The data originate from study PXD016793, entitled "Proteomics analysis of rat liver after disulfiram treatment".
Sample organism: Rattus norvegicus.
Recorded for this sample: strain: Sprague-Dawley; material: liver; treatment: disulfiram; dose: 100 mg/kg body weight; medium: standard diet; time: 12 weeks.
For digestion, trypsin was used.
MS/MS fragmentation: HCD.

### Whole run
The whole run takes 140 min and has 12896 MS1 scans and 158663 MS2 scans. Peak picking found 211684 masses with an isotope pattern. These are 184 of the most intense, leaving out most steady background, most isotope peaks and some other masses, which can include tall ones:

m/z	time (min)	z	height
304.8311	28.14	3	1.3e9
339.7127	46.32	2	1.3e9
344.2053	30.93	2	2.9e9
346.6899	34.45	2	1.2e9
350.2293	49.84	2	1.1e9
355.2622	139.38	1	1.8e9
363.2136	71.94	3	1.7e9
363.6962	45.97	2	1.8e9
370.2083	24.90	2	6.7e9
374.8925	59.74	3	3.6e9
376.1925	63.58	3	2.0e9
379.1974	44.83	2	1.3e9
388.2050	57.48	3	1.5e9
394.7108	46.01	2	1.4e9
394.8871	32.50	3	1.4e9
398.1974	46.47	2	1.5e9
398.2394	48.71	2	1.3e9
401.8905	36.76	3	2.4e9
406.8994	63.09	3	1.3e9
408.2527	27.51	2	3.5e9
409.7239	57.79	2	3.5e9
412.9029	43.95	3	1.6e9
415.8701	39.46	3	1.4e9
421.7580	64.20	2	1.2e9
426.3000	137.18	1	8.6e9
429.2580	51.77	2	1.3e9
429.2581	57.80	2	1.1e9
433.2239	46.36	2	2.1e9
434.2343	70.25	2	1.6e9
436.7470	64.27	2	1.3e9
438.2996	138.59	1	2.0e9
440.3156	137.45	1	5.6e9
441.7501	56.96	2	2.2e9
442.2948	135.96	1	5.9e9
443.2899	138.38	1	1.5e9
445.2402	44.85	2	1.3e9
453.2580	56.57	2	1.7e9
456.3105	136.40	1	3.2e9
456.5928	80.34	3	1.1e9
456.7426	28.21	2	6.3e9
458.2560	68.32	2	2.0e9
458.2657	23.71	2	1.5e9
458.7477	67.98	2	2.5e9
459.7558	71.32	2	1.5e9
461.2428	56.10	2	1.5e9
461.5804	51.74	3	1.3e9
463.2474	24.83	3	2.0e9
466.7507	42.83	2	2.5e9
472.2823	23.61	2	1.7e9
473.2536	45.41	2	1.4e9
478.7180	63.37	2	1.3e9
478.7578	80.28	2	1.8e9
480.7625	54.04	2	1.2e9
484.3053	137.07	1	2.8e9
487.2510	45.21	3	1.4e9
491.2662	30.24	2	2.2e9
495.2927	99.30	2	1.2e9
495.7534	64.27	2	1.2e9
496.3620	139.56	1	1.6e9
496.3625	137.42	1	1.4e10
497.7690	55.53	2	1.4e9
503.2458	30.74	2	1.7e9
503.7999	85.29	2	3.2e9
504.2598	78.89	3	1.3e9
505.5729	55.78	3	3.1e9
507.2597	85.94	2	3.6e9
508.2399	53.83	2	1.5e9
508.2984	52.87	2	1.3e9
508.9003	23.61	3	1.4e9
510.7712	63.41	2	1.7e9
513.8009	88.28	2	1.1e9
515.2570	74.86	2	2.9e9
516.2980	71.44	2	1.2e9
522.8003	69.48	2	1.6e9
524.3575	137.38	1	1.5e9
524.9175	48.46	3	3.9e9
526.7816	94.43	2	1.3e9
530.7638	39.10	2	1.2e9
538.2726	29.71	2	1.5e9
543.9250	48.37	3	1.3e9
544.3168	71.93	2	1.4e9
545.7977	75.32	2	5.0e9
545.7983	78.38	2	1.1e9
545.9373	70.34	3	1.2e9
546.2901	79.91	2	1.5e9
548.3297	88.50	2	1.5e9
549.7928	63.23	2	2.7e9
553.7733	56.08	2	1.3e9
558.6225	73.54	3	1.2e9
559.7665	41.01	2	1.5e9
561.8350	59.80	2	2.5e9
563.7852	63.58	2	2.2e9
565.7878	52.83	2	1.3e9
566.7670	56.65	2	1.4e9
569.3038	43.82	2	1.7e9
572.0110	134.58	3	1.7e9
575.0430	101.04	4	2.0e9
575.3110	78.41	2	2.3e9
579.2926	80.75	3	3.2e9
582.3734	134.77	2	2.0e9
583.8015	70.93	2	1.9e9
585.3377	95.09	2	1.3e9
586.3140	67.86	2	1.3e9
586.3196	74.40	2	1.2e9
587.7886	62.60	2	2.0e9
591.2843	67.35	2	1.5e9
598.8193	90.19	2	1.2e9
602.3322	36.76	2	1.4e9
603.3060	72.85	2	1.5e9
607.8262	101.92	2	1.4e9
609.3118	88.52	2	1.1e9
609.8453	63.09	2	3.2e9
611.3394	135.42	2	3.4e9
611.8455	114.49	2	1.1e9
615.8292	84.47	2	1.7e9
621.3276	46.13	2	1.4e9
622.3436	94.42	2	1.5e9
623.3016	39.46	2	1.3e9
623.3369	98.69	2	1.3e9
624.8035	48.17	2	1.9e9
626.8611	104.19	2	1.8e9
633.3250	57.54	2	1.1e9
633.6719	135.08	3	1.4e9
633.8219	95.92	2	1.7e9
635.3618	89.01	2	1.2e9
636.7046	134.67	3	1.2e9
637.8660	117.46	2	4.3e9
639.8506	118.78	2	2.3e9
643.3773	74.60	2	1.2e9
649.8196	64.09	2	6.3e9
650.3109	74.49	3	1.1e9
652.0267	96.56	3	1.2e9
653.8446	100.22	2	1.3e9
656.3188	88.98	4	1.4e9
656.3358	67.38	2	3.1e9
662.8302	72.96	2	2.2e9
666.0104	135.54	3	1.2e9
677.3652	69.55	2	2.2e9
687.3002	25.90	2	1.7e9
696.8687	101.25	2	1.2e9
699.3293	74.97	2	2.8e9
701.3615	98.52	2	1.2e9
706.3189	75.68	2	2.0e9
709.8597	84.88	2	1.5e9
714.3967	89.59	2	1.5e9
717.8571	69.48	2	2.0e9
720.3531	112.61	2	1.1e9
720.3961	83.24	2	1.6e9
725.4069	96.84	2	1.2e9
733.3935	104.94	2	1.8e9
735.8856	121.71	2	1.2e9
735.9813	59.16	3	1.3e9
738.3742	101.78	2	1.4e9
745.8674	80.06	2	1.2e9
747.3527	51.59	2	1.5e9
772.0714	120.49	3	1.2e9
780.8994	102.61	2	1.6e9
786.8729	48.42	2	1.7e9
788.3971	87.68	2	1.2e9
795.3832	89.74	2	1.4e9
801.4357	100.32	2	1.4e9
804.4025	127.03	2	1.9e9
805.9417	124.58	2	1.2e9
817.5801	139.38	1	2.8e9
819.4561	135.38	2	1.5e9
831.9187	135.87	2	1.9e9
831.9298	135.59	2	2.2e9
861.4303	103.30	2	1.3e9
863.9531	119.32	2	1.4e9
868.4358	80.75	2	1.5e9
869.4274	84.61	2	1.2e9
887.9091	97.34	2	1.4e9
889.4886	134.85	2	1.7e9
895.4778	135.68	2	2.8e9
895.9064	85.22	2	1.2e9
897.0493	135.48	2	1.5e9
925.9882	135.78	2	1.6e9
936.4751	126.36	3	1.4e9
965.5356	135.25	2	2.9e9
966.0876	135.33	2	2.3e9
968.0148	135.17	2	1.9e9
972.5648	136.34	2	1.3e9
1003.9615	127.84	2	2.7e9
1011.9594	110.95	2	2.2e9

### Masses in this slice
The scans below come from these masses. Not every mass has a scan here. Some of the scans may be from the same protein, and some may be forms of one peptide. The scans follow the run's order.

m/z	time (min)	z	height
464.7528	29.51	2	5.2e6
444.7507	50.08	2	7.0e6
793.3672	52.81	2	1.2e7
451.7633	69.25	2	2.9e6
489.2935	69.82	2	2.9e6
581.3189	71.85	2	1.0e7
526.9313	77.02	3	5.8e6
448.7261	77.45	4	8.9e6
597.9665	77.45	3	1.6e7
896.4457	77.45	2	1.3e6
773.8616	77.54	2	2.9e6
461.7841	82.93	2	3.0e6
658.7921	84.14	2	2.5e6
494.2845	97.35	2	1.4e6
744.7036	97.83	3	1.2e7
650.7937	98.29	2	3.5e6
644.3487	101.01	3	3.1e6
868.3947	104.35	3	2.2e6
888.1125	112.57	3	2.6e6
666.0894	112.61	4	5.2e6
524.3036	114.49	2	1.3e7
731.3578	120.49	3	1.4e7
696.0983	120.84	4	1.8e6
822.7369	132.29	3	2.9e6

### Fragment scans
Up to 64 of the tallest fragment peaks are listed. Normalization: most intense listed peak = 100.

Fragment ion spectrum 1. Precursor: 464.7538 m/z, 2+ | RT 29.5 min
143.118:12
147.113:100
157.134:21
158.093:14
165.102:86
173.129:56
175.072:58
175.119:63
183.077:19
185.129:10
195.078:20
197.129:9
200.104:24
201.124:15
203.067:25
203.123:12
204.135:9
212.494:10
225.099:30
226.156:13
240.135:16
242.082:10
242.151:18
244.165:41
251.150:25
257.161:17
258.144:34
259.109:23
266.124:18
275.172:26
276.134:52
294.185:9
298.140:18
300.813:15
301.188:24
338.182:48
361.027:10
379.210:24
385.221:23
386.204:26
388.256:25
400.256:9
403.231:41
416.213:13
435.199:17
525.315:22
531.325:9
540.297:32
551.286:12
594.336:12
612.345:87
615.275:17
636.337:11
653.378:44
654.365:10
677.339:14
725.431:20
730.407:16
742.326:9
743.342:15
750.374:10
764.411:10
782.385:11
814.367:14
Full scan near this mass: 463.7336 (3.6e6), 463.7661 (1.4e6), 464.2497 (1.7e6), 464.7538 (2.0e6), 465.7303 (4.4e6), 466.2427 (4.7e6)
Identified fragments: 147.113 y1, 275.172 y2, 403.231 y3, 540.297 y4, 653.378 y5, 276.134 b2, 782.385 b6, 257.161 y2-H2O, 258.144 y2-NH3, 385.221 y3-H2O, 386.204 y3-NH3, 764.411 y6-NH3, 259.109 b2-NH3, 636.337 b5-H2O, 379.210 internal-QIH
Leading candidate: FQIHQQK (almost certain)

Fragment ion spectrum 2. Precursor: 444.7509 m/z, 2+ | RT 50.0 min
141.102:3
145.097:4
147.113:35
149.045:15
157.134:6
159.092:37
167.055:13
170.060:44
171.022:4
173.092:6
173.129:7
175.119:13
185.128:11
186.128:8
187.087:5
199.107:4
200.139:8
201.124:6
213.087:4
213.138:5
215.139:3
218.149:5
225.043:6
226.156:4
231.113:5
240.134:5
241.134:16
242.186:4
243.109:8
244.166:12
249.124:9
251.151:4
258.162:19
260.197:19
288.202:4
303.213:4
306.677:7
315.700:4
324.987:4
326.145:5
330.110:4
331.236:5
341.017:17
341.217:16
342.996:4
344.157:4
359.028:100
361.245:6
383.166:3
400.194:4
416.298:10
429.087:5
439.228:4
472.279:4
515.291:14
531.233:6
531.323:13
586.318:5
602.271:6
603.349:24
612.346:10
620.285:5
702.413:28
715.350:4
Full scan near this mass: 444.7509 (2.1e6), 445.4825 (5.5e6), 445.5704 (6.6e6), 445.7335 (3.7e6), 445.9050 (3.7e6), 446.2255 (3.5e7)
Identified fragments: 147.113 y1, 260.197 y2, 361.245 y3, 603.349 y5, 702.413 y6, 400.194 b3, 242.186 y2-H2O, 472.279 y4-NH3, 586.318 y5-NH3, 258.162 a2, 326.145 internal-NQT-H2O, 344.157 internal-NQT, 159.092 imm(W)
Leading candidate: WVNQTLK (almost certain)

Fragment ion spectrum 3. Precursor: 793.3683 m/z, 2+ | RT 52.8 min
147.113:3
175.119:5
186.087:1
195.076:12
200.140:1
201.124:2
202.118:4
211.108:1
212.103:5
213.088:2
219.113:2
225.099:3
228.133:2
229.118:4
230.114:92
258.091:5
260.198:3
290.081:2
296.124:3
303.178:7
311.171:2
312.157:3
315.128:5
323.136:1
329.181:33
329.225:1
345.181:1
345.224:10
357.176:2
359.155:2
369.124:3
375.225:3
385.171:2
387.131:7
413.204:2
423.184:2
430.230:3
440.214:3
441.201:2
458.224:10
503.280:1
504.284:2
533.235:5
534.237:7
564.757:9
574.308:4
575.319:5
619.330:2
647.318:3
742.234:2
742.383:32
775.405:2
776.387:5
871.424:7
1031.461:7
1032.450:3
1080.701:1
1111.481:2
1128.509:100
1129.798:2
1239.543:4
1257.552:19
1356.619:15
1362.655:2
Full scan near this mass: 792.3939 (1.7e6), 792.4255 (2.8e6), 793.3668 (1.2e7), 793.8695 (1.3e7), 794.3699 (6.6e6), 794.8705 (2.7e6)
Identified fragments: 175.119 y1, 345.224 y3, 742.383 y7, 871.424 y8, 1031.461 y9, 1128.509 y10, 564.757 y10++, 1257.552 y11, 1356.619 y12, 230.114 b2, 329.181 b3, 458.224 b4, 1111.481 y10-NH3, 1239.543 y11-H2O, 212.103 b2-H2O, 213.088 b2-NH3, 311.171 b3-H2O, 312.157 b3-NH3, 440.214 b4-H2O, 441.201 b4-NH3, 202.118 a2, 430.230 a4, 186.087 internal-AN, 200.140 internal-QV-CO, 201.124 internal-VE-CO, 211.108 internal-VE-H2O, 228.133 internal-QV, 229.118 internal-VE, 258.091 internal-PC(cam), 290.081 internal-C(cam)E, 357.176 internal-QVE, 369.124 internal-EPC(cam)-H2O, 387.131 internal-EPC(cam)
Leading candidate: TQVEPC(cam)EPANDAVR (almost certain)

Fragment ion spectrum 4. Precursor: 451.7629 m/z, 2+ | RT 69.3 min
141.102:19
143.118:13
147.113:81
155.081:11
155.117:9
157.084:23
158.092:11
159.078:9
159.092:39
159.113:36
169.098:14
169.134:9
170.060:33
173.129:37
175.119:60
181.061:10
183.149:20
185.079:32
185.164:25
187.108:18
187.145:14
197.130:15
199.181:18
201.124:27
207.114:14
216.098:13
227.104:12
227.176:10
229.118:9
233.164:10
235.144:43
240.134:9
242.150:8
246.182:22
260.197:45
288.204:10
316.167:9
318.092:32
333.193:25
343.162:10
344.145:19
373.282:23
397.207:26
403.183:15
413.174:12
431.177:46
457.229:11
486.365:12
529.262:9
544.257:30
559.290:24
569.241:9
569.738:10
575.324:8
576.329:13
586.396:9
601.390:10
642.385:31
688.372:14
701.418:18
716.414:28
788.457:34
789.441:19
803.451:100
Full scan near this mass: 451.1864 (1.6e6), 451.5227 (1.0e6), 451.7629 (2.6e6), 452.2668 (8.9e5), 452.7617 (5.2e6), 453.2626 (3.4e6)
Identified fragments: 147.113 y1, 260.197 y2, 373.282 y3, 486.365 y4, 601.390 y5, 716.414 y6, 803.451 y7, 187.108 b2, 169.098 b2-H2O, 159.113 a2, 318.092 internal-SDD, 344.145 internal-DDI, 431.177 internal-SDDI, 457.229 internal-DDII
Leading candidate: VSDDIIIK (almost certain)

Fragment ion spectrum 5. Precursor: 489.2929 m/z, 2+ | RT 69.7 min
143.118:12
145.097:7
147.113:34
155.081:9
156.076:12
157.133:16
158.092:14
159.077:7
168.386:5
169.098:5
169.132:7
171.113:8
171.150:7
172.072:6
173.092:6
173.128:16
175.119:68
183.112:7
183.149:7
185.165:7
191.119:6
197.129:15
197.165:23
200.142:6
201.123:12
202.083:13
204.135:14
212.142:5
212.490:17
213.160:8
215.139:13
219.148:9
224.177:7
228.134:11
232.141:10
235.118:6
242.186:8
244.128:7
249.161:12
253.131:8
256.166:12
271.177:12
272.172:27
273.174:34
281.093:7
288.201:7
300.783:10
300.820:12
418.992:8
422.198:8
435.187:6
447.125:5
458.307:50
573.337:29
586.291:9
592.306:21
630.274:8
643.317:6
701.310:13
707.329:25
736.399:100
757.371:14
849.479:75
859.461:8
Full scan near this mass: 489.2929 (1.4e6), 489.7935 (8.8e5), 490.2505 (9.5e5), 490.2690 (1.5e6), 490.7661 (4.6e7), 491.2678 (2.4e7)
Identified fragments: 175.119 y1, 288.201 y2, 458.307 y4, 573.337 y5, 736.399 y6, 849.479 y7, 242.186 b2, 158.092 y1-NH3, 271.177 y2-NH3, 224.177 b2-H2O
Leading candidate: KLYDGLLR (almost certain)

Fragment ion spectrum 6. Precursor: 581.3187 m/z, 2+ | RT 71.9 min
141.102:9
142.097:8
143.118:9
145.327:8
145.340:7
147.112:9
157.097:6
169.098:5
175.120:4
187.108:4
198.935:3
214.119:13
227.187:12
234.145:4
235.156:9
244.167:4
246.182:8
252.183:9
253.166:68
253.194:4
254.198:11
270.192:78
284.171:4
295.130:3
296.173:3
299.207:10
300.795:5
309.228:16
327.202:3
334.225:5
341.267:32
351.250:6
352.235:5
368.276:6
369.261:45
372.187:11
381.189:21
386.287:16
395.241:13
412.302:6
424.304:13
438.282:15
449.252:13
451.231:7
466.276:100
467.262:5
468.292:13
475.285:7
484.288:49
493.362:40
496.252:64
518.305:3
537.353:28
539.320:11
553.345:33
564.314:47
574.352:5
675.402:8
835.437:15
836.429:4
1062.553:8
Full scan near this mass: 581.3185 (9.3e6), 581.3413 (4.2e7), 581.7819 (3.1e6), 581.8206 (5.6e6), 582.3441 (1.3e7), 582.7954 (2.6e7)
Identified fragments: 147.112 y1, 234.145 y2, 475.285 y4, 574.352 y5, 675.402 y6, 835.437 y7, 1062.553 y10, 157.097 b2, 214.119 b3, 327.202 b4, 299.207 a4
Leading candidate: VGGIC(cam)TVIQSK (highly likely)

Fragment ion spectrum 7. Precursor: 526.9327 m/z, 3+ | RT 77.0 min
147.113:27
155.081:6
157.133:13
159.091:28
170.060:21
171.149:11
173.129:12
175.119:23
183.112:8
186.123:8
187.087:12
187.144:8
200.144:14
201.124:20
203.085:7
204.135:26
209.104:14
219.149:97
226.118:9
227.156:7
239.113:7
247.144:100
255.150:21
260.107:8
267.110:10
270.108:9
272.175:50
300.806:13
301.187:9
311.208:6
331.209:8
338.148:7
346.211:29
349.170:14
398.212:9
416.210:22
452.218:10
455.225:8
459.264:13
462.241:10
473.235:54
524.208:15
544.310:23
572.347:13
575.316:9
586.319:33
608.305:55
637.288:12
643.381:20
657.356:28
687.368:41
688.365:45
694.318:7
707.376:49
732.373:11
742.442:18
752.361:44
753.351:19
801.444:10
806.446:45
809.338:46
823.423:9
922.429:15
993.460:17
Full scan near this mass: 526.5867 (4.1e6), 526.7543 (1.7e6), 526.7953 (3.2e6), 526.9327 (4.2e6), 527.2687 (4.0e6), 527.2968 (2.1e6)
Identified fragments: 147.113 y1, 204.135 y2, 416.210 y4, 473.235 y5, 586.319 y6, 657.356 y7, 209.104 b2, 338.148 b3, 524.208 b5, 637.288 b6, 694.318 b7, 809.338 b8, 922.429 b9, 993.460 b10, 186.123 y2-H2O, 455.225 y5-H2O, 270.108 internal-GPD
Leading candidate: AHEGEIGDLALGPDGK (almost certain)
Another precursor seems to contribute: VFVVGVGM(ox)TK (2+, m/z 526.79): 247.144 b2, 346.211 b3, 452.218 y4, 608.305 y6, 707.376 y7, 806.446 y8

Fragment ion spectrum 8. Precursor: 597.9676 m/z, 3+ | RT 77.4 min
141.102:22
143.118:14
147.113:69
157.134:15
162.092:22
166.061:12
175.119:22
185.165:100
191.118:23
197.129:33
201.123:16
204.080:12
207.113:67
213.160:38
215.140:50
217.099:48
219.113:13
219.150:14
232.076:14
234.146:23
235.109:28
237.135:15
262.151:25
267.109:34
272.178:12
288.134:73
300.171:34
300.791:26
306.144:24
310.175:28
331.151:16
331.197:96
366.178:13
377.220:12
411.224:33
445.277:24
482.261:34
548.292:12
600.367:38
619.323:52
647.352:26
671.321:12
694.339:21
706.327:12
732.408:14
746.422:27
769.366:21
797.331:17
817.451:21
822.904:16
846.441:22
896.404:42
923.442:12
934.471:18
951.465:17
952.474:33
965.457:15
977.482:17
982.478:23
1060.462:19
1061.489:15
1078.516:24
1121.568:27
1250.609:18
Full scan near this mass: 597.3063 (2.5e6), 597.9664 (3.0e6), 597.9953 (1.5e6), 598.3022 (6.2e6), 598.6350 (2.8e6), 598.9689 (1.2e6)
Identified fragments: 147.113 y1, 310.175 y2, 411.224 y3, 482.261 y4, 619.323 y5, 732.408 y6, 846.441 y7, 1121.568 y9, 1250.609 y10, 694.339 y11++, 822.904 y14++, 235.109 b2, 306.144 b3, 671.321 b6, 217.099 b2-H2O, 288.134 b3-H2O, 207.113 a2, 366.178 internal-VHE
Leading candidate: FSAVHEFQNLHATYK (almost certain)

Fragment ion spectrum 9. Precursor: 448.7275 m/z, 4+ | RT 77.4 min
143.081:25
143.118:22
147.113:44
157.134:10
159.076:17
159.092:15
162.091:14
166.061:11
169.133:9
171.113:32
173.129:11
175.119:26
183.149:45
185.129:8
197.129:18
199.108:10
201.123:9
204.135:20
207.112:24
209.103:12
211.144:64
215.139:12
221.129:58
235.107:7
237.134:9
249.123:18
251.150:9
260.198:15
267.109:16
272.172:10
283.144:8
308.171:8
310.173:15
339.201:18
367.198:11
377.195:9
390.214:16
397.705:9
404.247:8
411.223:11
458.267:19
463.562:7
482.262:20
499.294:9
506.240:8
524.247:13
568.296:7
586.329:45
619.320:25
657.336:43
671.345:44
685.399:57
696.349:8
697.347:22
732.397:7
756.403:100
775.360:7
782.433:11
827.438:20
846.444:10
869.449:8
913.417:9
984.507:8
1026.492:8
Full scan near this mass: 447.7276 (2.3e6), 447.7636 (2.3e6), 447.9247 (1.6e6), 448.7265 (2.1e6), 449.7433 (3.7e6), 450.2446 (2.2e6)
Same neutral mass as scan 8, at another charge and at about the same time. Recurring here: that scan's b2, y1, y2, y3, y4, y5, y6 and y7.
Identified fragments: 147.113 y1, 310.173 y2, 411.223 y3, 482.262 y4, 619.320 y5, 207.112 y5+++, 732.397 y6, 846.444 y7, 235.107 b2
Leading candidate: FSAVHEFQNLHATYK (highly likely)

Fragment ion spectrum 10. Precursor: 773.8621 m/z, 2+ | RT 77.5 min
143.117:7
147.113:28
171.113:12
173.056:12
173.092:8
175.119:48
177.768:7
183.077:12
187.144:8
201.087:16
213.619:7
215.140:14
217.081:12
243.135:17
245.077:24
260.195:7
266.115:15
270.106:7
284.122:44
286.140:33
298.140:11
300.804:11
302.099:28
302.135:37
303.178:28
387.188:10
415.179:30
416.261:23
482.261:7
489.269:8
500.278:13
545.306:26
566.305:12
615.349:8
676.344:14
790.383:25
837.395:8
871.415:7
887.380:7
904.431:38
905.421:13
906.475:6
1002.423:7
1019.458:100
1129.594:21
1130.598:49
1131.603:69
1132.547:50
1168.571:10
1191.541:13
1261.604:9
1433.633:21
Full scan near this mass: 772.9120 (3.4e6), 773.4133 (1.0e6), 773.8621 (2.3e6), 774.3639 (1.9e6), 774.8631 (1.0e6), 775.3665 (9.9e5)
Identified fragments: 175.119 y1, 303.178 y2, 416.261 y3, 545.306 y4, 676.344 y5, 790.383 y6, 904.431 y7, 1019.458 y8, 1132.547 y9, 1433.633 y12, 171.113 b2, 286.140 b3, 415.179 b4, 1002.423 b9, 387.188 y6-NH3++, 143.117 a2, 173.056 internal-GD, 215.140 internal-EL-CO, 217.081 internal-DE-CO, 243.135 internal-EL, 245.077 internal-DE, 302.099 internal-GDE
Leading candidate: IGDELDNNMELQR (almost certain)

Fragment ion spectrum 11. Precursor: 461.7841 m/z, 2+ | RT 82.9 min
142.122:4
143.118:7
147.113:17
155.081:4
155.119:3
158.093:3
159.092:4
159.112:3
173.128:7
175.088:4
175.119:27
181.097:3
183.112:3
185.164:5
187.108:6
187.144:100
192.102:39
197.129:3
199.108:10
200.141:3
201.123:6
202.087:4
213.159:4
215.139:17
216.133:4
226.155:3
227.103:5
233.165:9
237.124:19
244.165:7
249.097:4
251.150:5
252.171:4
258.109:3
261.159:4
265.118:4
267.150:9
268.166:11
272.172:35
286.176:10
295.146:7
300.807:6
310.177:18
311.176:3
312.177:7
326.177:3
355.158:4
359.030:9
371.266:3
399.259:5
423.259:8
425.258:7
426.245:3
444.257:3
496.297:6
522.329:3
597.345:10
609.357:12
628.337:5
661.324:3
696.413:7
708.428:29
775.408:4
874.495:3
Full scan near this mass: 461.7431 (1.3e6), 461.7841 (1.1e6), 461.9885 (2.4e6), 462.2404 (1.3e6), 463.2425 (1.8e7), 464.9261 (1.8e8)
Identified fragments: 147.113 y1, 310.177 y2, 423.259 y3, 522.329 y4, 609.357 y5, 708.428 y6, 215.139 b2, 197.129 b2-H2O, 187.144 a2, 268.166 internal-VSV-H2O, 286.176 internal-VSV, 399.259 internal-IVSV
Leading candidate: TIVSVIYK (almost certain)

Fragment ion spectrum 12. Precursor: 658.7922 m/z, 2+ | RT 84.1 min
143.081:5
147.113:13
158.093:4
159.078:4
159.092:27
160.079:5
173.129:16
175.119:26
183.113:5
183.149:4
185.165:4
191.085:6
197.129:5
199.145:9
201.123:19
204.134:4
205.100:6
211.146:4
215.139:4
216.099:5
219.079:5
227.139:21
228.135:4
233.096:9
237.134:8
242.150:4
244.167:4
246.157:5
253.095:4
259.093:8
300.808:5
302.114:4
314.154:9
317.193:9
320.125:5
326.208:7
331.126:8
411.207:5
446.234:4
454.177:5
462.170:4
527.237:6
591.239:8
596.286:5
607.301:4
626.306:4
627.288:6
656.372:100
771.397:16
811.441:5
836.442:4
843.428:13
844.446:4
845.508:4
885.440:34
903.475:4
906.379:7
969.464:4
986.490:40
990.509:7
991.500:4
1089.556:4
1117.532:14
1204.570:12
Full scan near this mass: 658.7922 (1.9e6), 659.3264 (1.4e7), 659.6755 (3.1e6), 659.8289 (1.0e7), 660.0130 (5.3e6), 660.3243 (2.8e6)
Identified fragments: 147.113 y1, 454.177 y3, 591.239 y4, 906.379 y7, 411.207 b3, 627.288 b5, 527.237 y4-CH4SO, 626.306 y5-CH4SO, 197.129 a2, 159.092 imm(W)
Leading candidate: (pyro)-QLWDTVHC(cam)M(ox)K (highly likely)
Another precursor seems to contribute: LSMTNDPLEAAR (2+, m/z 659.33): 175.119 y1, 201.123 b2, 246.157 y2, 317.193 y3, 446.234 y4, 656.372 y6, 771.397 y7, 885.440 y8, 986.490 y9, 1117.532 y10, 1204.570 y11

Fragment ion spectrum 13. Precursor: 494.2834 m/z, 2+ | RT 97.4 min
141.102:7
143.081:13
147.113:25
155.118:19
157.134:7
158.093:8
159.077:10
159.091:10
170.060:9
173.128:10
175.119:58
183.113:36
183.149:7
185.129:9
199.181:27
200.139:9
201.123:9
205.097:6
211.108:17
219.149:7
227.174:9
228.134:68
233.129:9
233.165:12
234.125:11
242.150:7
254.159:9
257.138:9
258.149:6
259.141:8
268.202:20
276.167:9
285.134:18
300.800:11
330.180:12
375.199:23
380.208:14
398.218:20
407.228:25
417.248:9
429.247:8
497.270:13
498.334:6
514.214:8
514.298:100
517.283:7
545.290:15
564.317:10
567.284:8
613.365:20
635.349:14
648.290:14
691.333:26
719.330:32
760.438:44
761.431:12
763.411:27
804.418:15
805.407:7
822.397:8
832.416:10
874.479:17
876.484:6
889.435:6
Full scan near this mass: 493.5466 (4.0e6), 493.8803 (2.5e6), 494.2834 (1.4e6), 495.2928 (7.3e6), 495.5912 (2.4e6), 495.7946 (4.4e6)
Identified fragments: 175.119 y1, 417.248 y3, 514.298 y4, 613.365 y5, 760.438 y6, 874.479 y7, 228.134 b2, 375.199 b3, 158.093 y1-NH3, 497.270 y4-NH3, 211.108 b2-NH3, 200.139 a2
Leading candidate: LNFVPLER (almost certain)

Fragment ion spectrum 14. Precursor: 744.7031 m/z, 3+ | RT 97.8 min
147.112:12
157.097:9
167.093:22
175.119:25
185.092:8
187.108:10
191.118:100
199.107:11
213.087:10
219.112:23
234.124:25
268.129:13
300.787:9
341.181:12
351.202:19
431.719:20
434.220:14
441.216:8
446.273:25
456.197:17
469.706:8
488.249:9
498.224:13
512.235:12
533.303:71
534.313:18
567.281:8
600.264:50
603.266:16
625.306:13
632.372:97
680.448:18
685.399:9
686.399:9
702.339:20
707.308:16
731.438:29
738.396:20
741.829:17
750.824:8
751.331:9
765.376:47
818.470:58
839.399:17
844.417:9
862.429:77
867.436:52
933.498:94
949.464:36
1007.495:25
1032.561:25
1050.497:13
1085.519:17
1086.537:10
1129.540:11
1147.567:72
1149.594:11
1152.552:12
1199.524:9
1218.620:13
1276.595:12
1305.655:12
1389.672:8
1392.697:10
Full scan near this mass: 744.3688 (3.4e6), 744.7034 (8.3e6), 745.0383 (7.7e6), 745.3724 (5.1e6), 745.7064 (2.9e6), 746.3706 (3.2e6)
Identified fragments: 147.112 y1, 351.202 y3, 567.281 y5, 765.376 y7, 862.429 y8, 431.719 y8++, 949.464 y9, 1050.497 y10, 1147.567 y11, 1276.595 y12, 1389.672 y13, 1007.495 y18++, 219.112 b2, 844.417 y8-H2O, 1129.540 y11-H2O, 191.118 a2, 341.181 internal-PDK, 488.249 internal-FPDK, 512.235 internal-PPTTD, 625.306 internal-PDKFH, 738.396 internal-PDKFHL
Leading candidate: AFPDKFHLEPTSPPTTDGFK (almost certain)

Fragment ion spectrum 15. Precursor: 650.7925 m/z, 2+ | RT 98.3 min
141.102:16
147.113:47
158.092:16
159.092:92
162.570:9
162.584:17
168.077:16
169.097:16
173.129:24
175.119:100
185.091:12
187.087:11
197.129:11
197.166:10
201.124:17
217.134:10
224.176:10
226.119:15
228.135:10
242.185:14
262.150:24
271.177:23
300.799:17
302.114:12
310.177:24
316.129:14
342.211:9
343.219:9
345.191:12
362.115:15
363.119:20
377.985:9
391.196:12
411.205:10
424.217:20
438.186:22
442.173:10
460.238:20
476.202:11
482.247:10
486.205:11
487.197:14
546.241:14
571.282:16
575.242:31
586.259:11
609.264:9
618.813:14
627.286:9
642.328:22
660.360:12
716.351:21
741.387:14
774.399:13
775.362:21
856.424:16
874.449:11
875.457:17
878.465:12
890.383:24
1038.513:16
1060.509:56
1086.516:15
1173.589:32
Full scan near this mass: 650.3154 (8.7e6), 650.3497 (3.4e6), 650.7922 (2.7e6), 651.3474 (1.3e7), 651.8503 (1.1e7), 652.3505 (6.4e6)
Against scan 12, the neutral mass is about 16.00 Da lighter. Recurring here: that scan's b3, b5 and y1. Shifted by that mass: that scan's y3 to 438.186, y4 to 575.242, y7 to 890.383.
Identified fragments: 147.113 y1, 438.186 y3, 575.242 y4, 775.362 y6, 890.383 y7, 411.205 b3, 627.286 b5, 609.264 b5-H2O, 197.129 a2, 159.092 imm(W)
Leading candidate: (pyro)-QLWDTVHC(cam)MK (almost certain)
Another precursor seems to contribute: KLGFDVAFNYK (2+, m/z 651.35): 242.185 b2, 310.177 y2, 424.217 y3, 642.328 y5, 856.424 y7, 1060.509 y9

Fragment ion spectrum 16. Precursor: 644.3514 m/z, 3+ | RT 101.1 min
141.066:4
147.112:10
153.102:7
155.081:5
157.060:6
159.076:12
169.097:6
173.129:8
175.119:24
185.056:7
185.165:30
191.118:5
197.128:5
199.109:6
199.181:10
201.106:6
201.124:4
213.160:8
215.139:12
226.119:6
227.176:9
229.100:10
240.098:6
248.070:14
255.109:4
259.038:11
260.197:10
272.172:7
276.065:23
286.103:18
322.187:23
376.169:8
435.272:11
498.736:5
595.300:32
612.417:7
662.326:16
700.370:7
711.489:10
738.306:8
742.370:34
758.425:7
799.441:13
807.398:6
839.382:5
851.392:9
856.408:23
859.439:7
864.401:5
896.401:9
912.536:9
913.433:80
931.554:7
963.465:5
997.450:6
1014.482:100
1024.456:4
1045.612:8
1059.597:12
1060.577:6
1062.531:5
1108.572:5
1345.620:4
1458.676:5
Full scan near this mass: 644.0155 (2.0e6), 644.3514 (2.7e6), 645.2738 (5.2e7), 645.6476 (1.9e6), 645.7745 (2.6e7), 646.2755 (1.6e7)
Identified fragments: 147.112 y1, 260.197 y2, 859.439 y16++, 213.160 b2, 185.165 a2
Leading candidate: VLSDLGEGEKVSDDIIIK as its M+1 isotope (about even)

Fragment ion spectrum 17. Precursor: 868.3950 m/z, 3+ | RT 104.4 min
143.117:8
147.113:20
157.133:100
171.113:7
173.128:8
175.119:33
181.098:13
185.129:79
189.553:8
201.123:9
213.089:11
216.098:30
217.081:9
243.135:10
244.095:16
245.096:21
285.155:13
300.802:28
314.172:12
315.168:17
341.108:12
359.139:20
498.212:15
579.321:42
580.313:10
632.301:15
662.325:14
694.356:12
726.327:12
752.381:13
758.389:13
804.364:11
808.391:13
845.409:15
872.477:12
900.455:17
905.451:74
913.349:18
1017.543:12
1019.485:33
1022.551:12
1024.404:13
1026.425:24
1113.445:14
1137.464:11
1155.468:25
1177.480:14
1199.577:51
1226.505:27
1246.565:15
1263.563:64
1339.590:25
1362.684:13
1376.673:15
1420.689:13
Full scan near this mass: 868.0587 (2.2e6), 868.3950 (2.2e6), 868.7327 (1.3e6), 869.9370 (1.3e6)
Identified fragments: 175.119 y1, 579.321 y5, 694.356 y6, 808.391 y7, 905.451 y8, 1019.485 y9, 1263.563 y11, 632.301 y11++, 1376.673 y12, 185.129 b2, 314.172 b3, 1113.445 b10, 1226.505 b11, 1339.590 b12, 1199.577 y11-CH4SO, 1246.565 y11-NH3, 157.133 a2, 173.128 internal-SL-CO, 201.123 internal-SL, 216.098 internal-EN-CO, 243.135 internal-LE, 244.095 internal-EN, 245.096 internal-PM(ox), 359.139 internal-PM(ox)N, 498.212 internal-C(cam)SHL
Leading candidate: ALENDADC(cam)SHLLPM(ox)NPNDGSLFR as its M+1 isotope (highly likely); or ALENDADC(cam)SHLLP(ox)MNPNDGSLFR as its M+1 isotope (less likely)
Same sequence; the site is what is uncertain.

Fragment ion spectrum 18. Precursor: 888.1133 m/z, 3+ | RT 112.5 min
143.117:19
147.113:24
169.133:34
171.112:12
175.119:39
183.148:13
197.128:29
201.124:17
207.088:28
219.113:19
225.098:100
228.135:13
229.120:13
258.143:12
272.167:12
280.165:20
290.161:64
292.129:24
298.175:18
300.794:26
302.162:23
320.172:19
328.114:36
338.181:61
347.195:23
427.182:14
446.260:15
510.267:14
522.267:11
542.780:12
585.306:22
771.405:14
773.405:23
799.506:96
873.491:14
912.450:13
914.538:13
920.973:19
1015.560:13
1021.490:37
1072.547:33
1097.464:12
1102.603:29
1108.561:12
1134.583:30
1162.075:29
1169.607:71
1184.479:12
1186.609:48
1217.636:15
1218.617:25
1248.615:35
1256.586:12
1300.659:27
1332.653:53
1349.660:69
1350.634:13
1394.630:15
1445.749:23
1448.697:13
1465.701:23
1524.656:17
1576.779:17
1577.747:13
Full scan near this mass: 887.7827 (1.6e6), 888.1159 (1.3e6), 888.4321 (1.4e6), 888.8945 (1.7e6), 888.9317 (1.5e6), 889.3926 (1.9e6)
Identified fragments: 175.119 y1, 799.506 y7, 914.538 y8, 1015.560 y9, 1102.603 y10, 1217.636 y11, 1332.653 y12, 1445.749 y13, 1576.779 y14, 1162.075 y21++, 1218.617 y22++, 225.098 b2, 338.181 b3, 542.780 b10++, 207.088 b2-H2O, 320.172 b3-H2O, 280.165 internal-SLP-H2O, 298.175 internal-SLP
Leading candidate: HSLPPVTTHNMIDDSTDPILSTIR as its M+2 isotope (highly likely)

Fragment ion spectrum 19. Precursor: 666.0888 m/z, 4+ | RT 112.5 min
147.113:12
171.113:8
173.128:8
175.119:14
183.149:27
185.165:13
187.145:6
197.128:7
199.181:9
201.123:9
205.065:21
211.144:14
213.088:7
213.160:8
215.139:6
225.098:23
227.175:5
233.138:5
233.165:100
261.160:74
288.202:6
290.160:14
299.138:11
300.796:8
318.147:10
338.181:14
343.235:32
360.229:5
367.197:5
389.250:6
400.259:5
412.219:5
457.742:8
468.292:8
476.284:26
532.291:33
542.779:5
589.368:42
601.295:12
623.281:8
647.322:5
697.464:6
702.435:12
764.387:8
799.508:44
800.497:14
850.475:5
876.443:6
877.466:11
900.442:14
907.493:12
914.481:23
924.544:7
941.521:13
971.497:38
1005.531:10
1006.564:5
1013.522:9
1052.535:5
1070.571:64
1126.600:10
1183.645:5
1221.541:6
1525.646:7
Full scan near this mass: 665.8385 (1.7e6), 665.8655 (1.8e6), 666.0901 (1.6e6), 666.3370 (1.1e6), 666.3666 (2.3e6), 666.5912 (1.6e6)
Identified fragments: 175.119 y1, 288.202 y2, 389.250 y3, 476.284 y4, 589.368 y5, 799.508 y7, 400.259 y7++, 225.098 b2, 338.181 b3, 532.291 b5, 542.779 b10++
Leading candidate: HSLPPVTTHNMIDDSTDPILSTIR as its M+1 isotope (highly likely)

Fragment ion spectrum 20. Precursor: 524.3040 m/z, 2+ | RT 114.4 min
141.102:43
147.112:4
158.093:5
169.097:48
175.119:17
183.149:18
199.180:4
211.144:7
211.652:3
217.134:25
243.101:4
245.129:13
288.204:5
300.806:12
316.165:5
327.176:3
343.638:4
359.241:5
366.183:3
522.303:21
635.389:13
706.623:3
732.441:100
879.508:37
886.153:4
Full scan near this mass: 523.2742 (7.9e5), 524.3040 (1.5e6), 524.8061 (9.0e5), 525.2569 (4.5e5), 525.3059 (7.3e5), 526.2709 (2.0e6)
Identified fragments: 175.119 y1, 288.204 y2, 359.241 y3, 522.303 y4, 635.389 y5, 732.441 y6, 879.508 y7, 169.097 b2, 316.165 b3, 158.093 y1-NH3, 141.102 a2, 183.149 internal-PL-CO, 211.144 internal-PL, 217.134 internal-PF-CO, 245.129 internal-PF
Leading candidate: APFPLYALR (almost certain)

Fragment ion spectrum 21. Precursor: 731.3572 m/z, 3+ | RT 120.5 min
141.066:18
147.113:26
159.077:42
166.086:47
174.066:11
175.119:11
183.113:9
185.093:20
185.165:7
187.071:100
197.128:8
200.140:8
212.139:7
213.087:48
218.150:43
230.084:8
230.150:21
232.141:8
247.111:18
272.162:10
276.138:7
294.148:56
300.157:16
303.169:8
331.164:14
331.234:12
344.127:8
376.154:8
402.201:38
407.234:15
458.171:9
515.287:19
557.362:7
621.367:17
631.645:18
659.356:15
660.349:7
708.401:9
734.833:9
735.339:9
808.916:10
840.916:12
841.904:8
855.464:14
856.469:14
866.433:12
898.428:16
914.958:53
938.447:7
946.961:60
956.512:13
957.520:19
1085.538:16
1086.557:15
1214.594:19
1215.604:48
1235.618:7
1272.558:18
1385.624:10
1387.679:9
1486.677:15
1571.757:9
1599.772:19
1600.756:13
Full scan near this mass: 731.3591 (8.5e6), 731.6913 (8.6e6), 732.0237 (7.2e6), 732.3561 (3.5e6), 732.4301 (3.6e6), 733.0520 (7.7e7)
Identified fragments: 147.113 y1, 294.148 y2, 407.234 y3, 621.367 y5, 1235.618 y10, 840.916 y14++, 898.428 y15++, 946.961 y16++, 631.645 y16+++, 187.071 b2, 300.157 b3, 230.150 y2-CH4SO, 276.138 y2-H2O, 557.362 y5-CH4SO, 808.916 y14-CH4SO++, 866.433 y15-CH4SO++, 914.958 y16-CH4SO++, 938.447 y16-NH3++, 159.077 a2, 272.162 a3, 344.127 internal-PDM, 458.171 internal-PDMN
Leading candidate: GEIPDMNSILDRDDLTIM(ox)K (almost certain)

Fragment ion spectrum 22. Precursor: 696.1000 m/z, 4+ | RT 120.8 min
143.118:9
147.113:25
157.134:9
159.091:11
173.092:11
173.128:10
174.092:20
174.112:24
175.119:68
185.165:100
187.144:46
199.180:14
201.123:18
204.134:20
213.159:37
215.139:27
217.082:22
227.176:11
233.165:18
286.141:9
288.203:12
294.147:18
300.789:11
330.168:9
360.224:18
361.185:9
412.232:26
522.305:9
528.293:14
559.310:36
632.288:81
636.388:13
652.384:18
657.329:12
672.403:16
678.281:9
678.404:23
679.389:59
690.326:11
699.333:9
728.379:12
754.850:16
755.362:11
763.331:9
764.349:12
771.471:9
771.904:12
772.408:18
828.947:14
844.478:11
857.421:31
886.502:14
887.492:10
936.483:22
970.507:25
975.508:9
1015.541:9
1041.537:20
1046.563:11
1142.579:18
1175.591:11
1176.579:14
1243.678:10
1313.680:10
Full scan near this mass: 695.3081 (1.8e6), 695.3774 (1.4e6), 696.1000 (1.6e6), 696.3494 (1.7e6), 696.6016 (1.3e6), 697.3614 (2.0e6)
Identified fragments: 147.113 y1, 528.293 y4, 657.329 y5, 728.379 y6, 857.421 y7, 970.507 y8, 1041.537 y9, 1142.579 y10, 763.331 b7, 699.333 b13++, 690.326 b13-H2O++, 754.850 b14-H2O++
Leading candidate: ASVHC(cam)AHVFTTVSEITAIEAEHMLK (highly likely)

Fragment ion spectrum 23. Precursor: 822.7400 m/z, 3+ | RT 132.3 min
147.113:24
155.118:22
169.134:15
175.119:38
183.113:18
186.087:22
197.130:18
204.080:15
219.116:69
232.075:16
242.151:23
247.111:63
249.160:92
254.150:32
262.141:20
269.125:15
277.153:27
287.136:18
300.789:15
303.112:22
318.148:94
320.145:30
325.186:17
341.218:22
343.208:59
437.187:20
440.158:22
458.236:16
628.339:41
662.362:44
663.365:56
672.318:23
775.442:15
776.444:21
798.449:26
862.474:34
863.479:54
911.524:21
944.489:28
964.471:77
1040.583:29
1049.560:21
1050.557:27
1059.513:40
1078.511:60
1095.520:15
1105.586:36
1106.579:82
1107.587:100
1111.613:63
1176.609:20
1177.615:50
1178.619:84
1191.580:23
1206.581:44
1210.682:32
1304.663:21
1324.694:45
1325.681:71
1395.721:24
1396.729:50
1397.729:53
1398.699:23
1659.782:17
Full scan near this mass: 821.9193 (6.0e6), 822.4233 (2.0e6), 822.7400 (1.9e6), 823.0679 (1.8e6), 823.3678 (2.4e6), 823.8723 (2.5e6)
Identified fragments: 147.113 y1, 262.141 y2, 1397.729 y11, 1659.782 y13, 277.153 b2, 437.187 b3, 249.160 a2
Leading candidate: YLC(cam)AANIDFYNQLDKFNIDK as its M+1 isotope (less likely); or YLC(cam)AANIDFYN(deam)QLDKFNIDK (less likely); or YLC(cam)AAN(deam)IDFYNQLDKFNIDK (less likely)
Deamidation and a 13C precursor both add about 1 Da.

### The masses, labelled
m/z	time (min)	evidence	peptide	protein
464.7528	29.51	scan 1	FQIHQQK	Preb
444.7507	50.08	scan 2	WVNQTLK	Pls1
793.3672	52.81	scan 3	TQVEPC(cam)EPANDAVR	Gys2
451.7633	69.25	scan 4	VSDDIIIK	Pls1
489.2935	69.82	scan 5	KLYDGLLR	Gys2
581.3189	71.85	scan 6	VGGIC(cam)TVIQSK	Gys2
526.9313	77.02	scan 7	AHEGEIGDLALGPDGK	Preb
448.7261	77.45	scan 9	FSAVHEFQNLHATYK	Gys2
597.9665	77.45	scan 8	FSAVHEFQNLHATYK	Gys2
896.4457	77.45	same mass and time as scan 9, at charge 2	FSAVHEFQNLHATYK	Gys2
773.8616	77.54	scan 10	IGDELDNNMELQR	Apoptosis regulator BAX (A6JB36)
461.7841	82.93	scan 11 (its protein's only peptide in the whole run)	TIVSVIYK	Ig-like domain-containing protein (A0ABK0M0X0) (rests on one peptide)
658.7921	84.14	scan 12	(pyro)-QLWDTVHC(cam)M(ox)K	Gys2
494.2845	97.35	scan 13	LNFVPLER	Nrdc
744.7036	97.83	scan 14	AFPDKFHLEPTSPPTTDGFK	Gys2
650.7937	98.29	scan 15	(pyro)-QLWDTVHC(cam)MK	Gys2
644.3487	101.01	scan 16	VLSDLGEGEKVSDDIIIK as its M+1 isotope (uncertain)	Pls1, if the peptide is right
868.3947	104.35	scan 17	ALENDADC(cam)SHLLPM(ox)NPNDGSLFR as its M+1 isotope (site uncertain)	Pls1
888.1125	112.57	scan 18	HSLPPVTTHNMIDDSTDPILSTIR as its M+2 isotope	Gys2
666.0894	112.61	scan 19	HSLPPVTTHNMIDDSTDPILSTIR as its M+1 isotope	Gys2
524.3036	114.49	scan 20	APFPLYALR	Preb
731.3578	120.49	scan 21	GEIPDMNSILDRDDLTIM(ox)K	Gys2
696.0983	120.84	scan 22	ASVHC(cam)AHVFTTVSEITAIEAEHMLK	a variant or close relative of Gys2
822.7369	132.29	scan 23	YLC(cam)AANIDFYNQLDKFNIDK as its M+1 isotope (only a guess)	Gys2, if the peptide is right

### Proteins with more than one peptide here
- Scans 1, 7 and 20: 3 peptides of Guanine nucleotide-exchange factor SEC12 (Preb, Q9WTV0). These scans cover residues 12-20, 95-101 and 194-209 of its 417 residues.
- Scans 2, 4 and 17: 3 peptides of Plastin 1 (Pls1, A0A0G2QC04). These scans cover residues 135-157 and 525-539 of its 637 residues. Scan 16 may belong here too.
- Scans 3, 5, 6, 8, 9, 12, 14, 15, 18, 19, 21 and 22: 9 peptides of Glycogen [starch] synthase, liver (Gys2, P17625) or of its close relatives. Scan 23 may belong here too.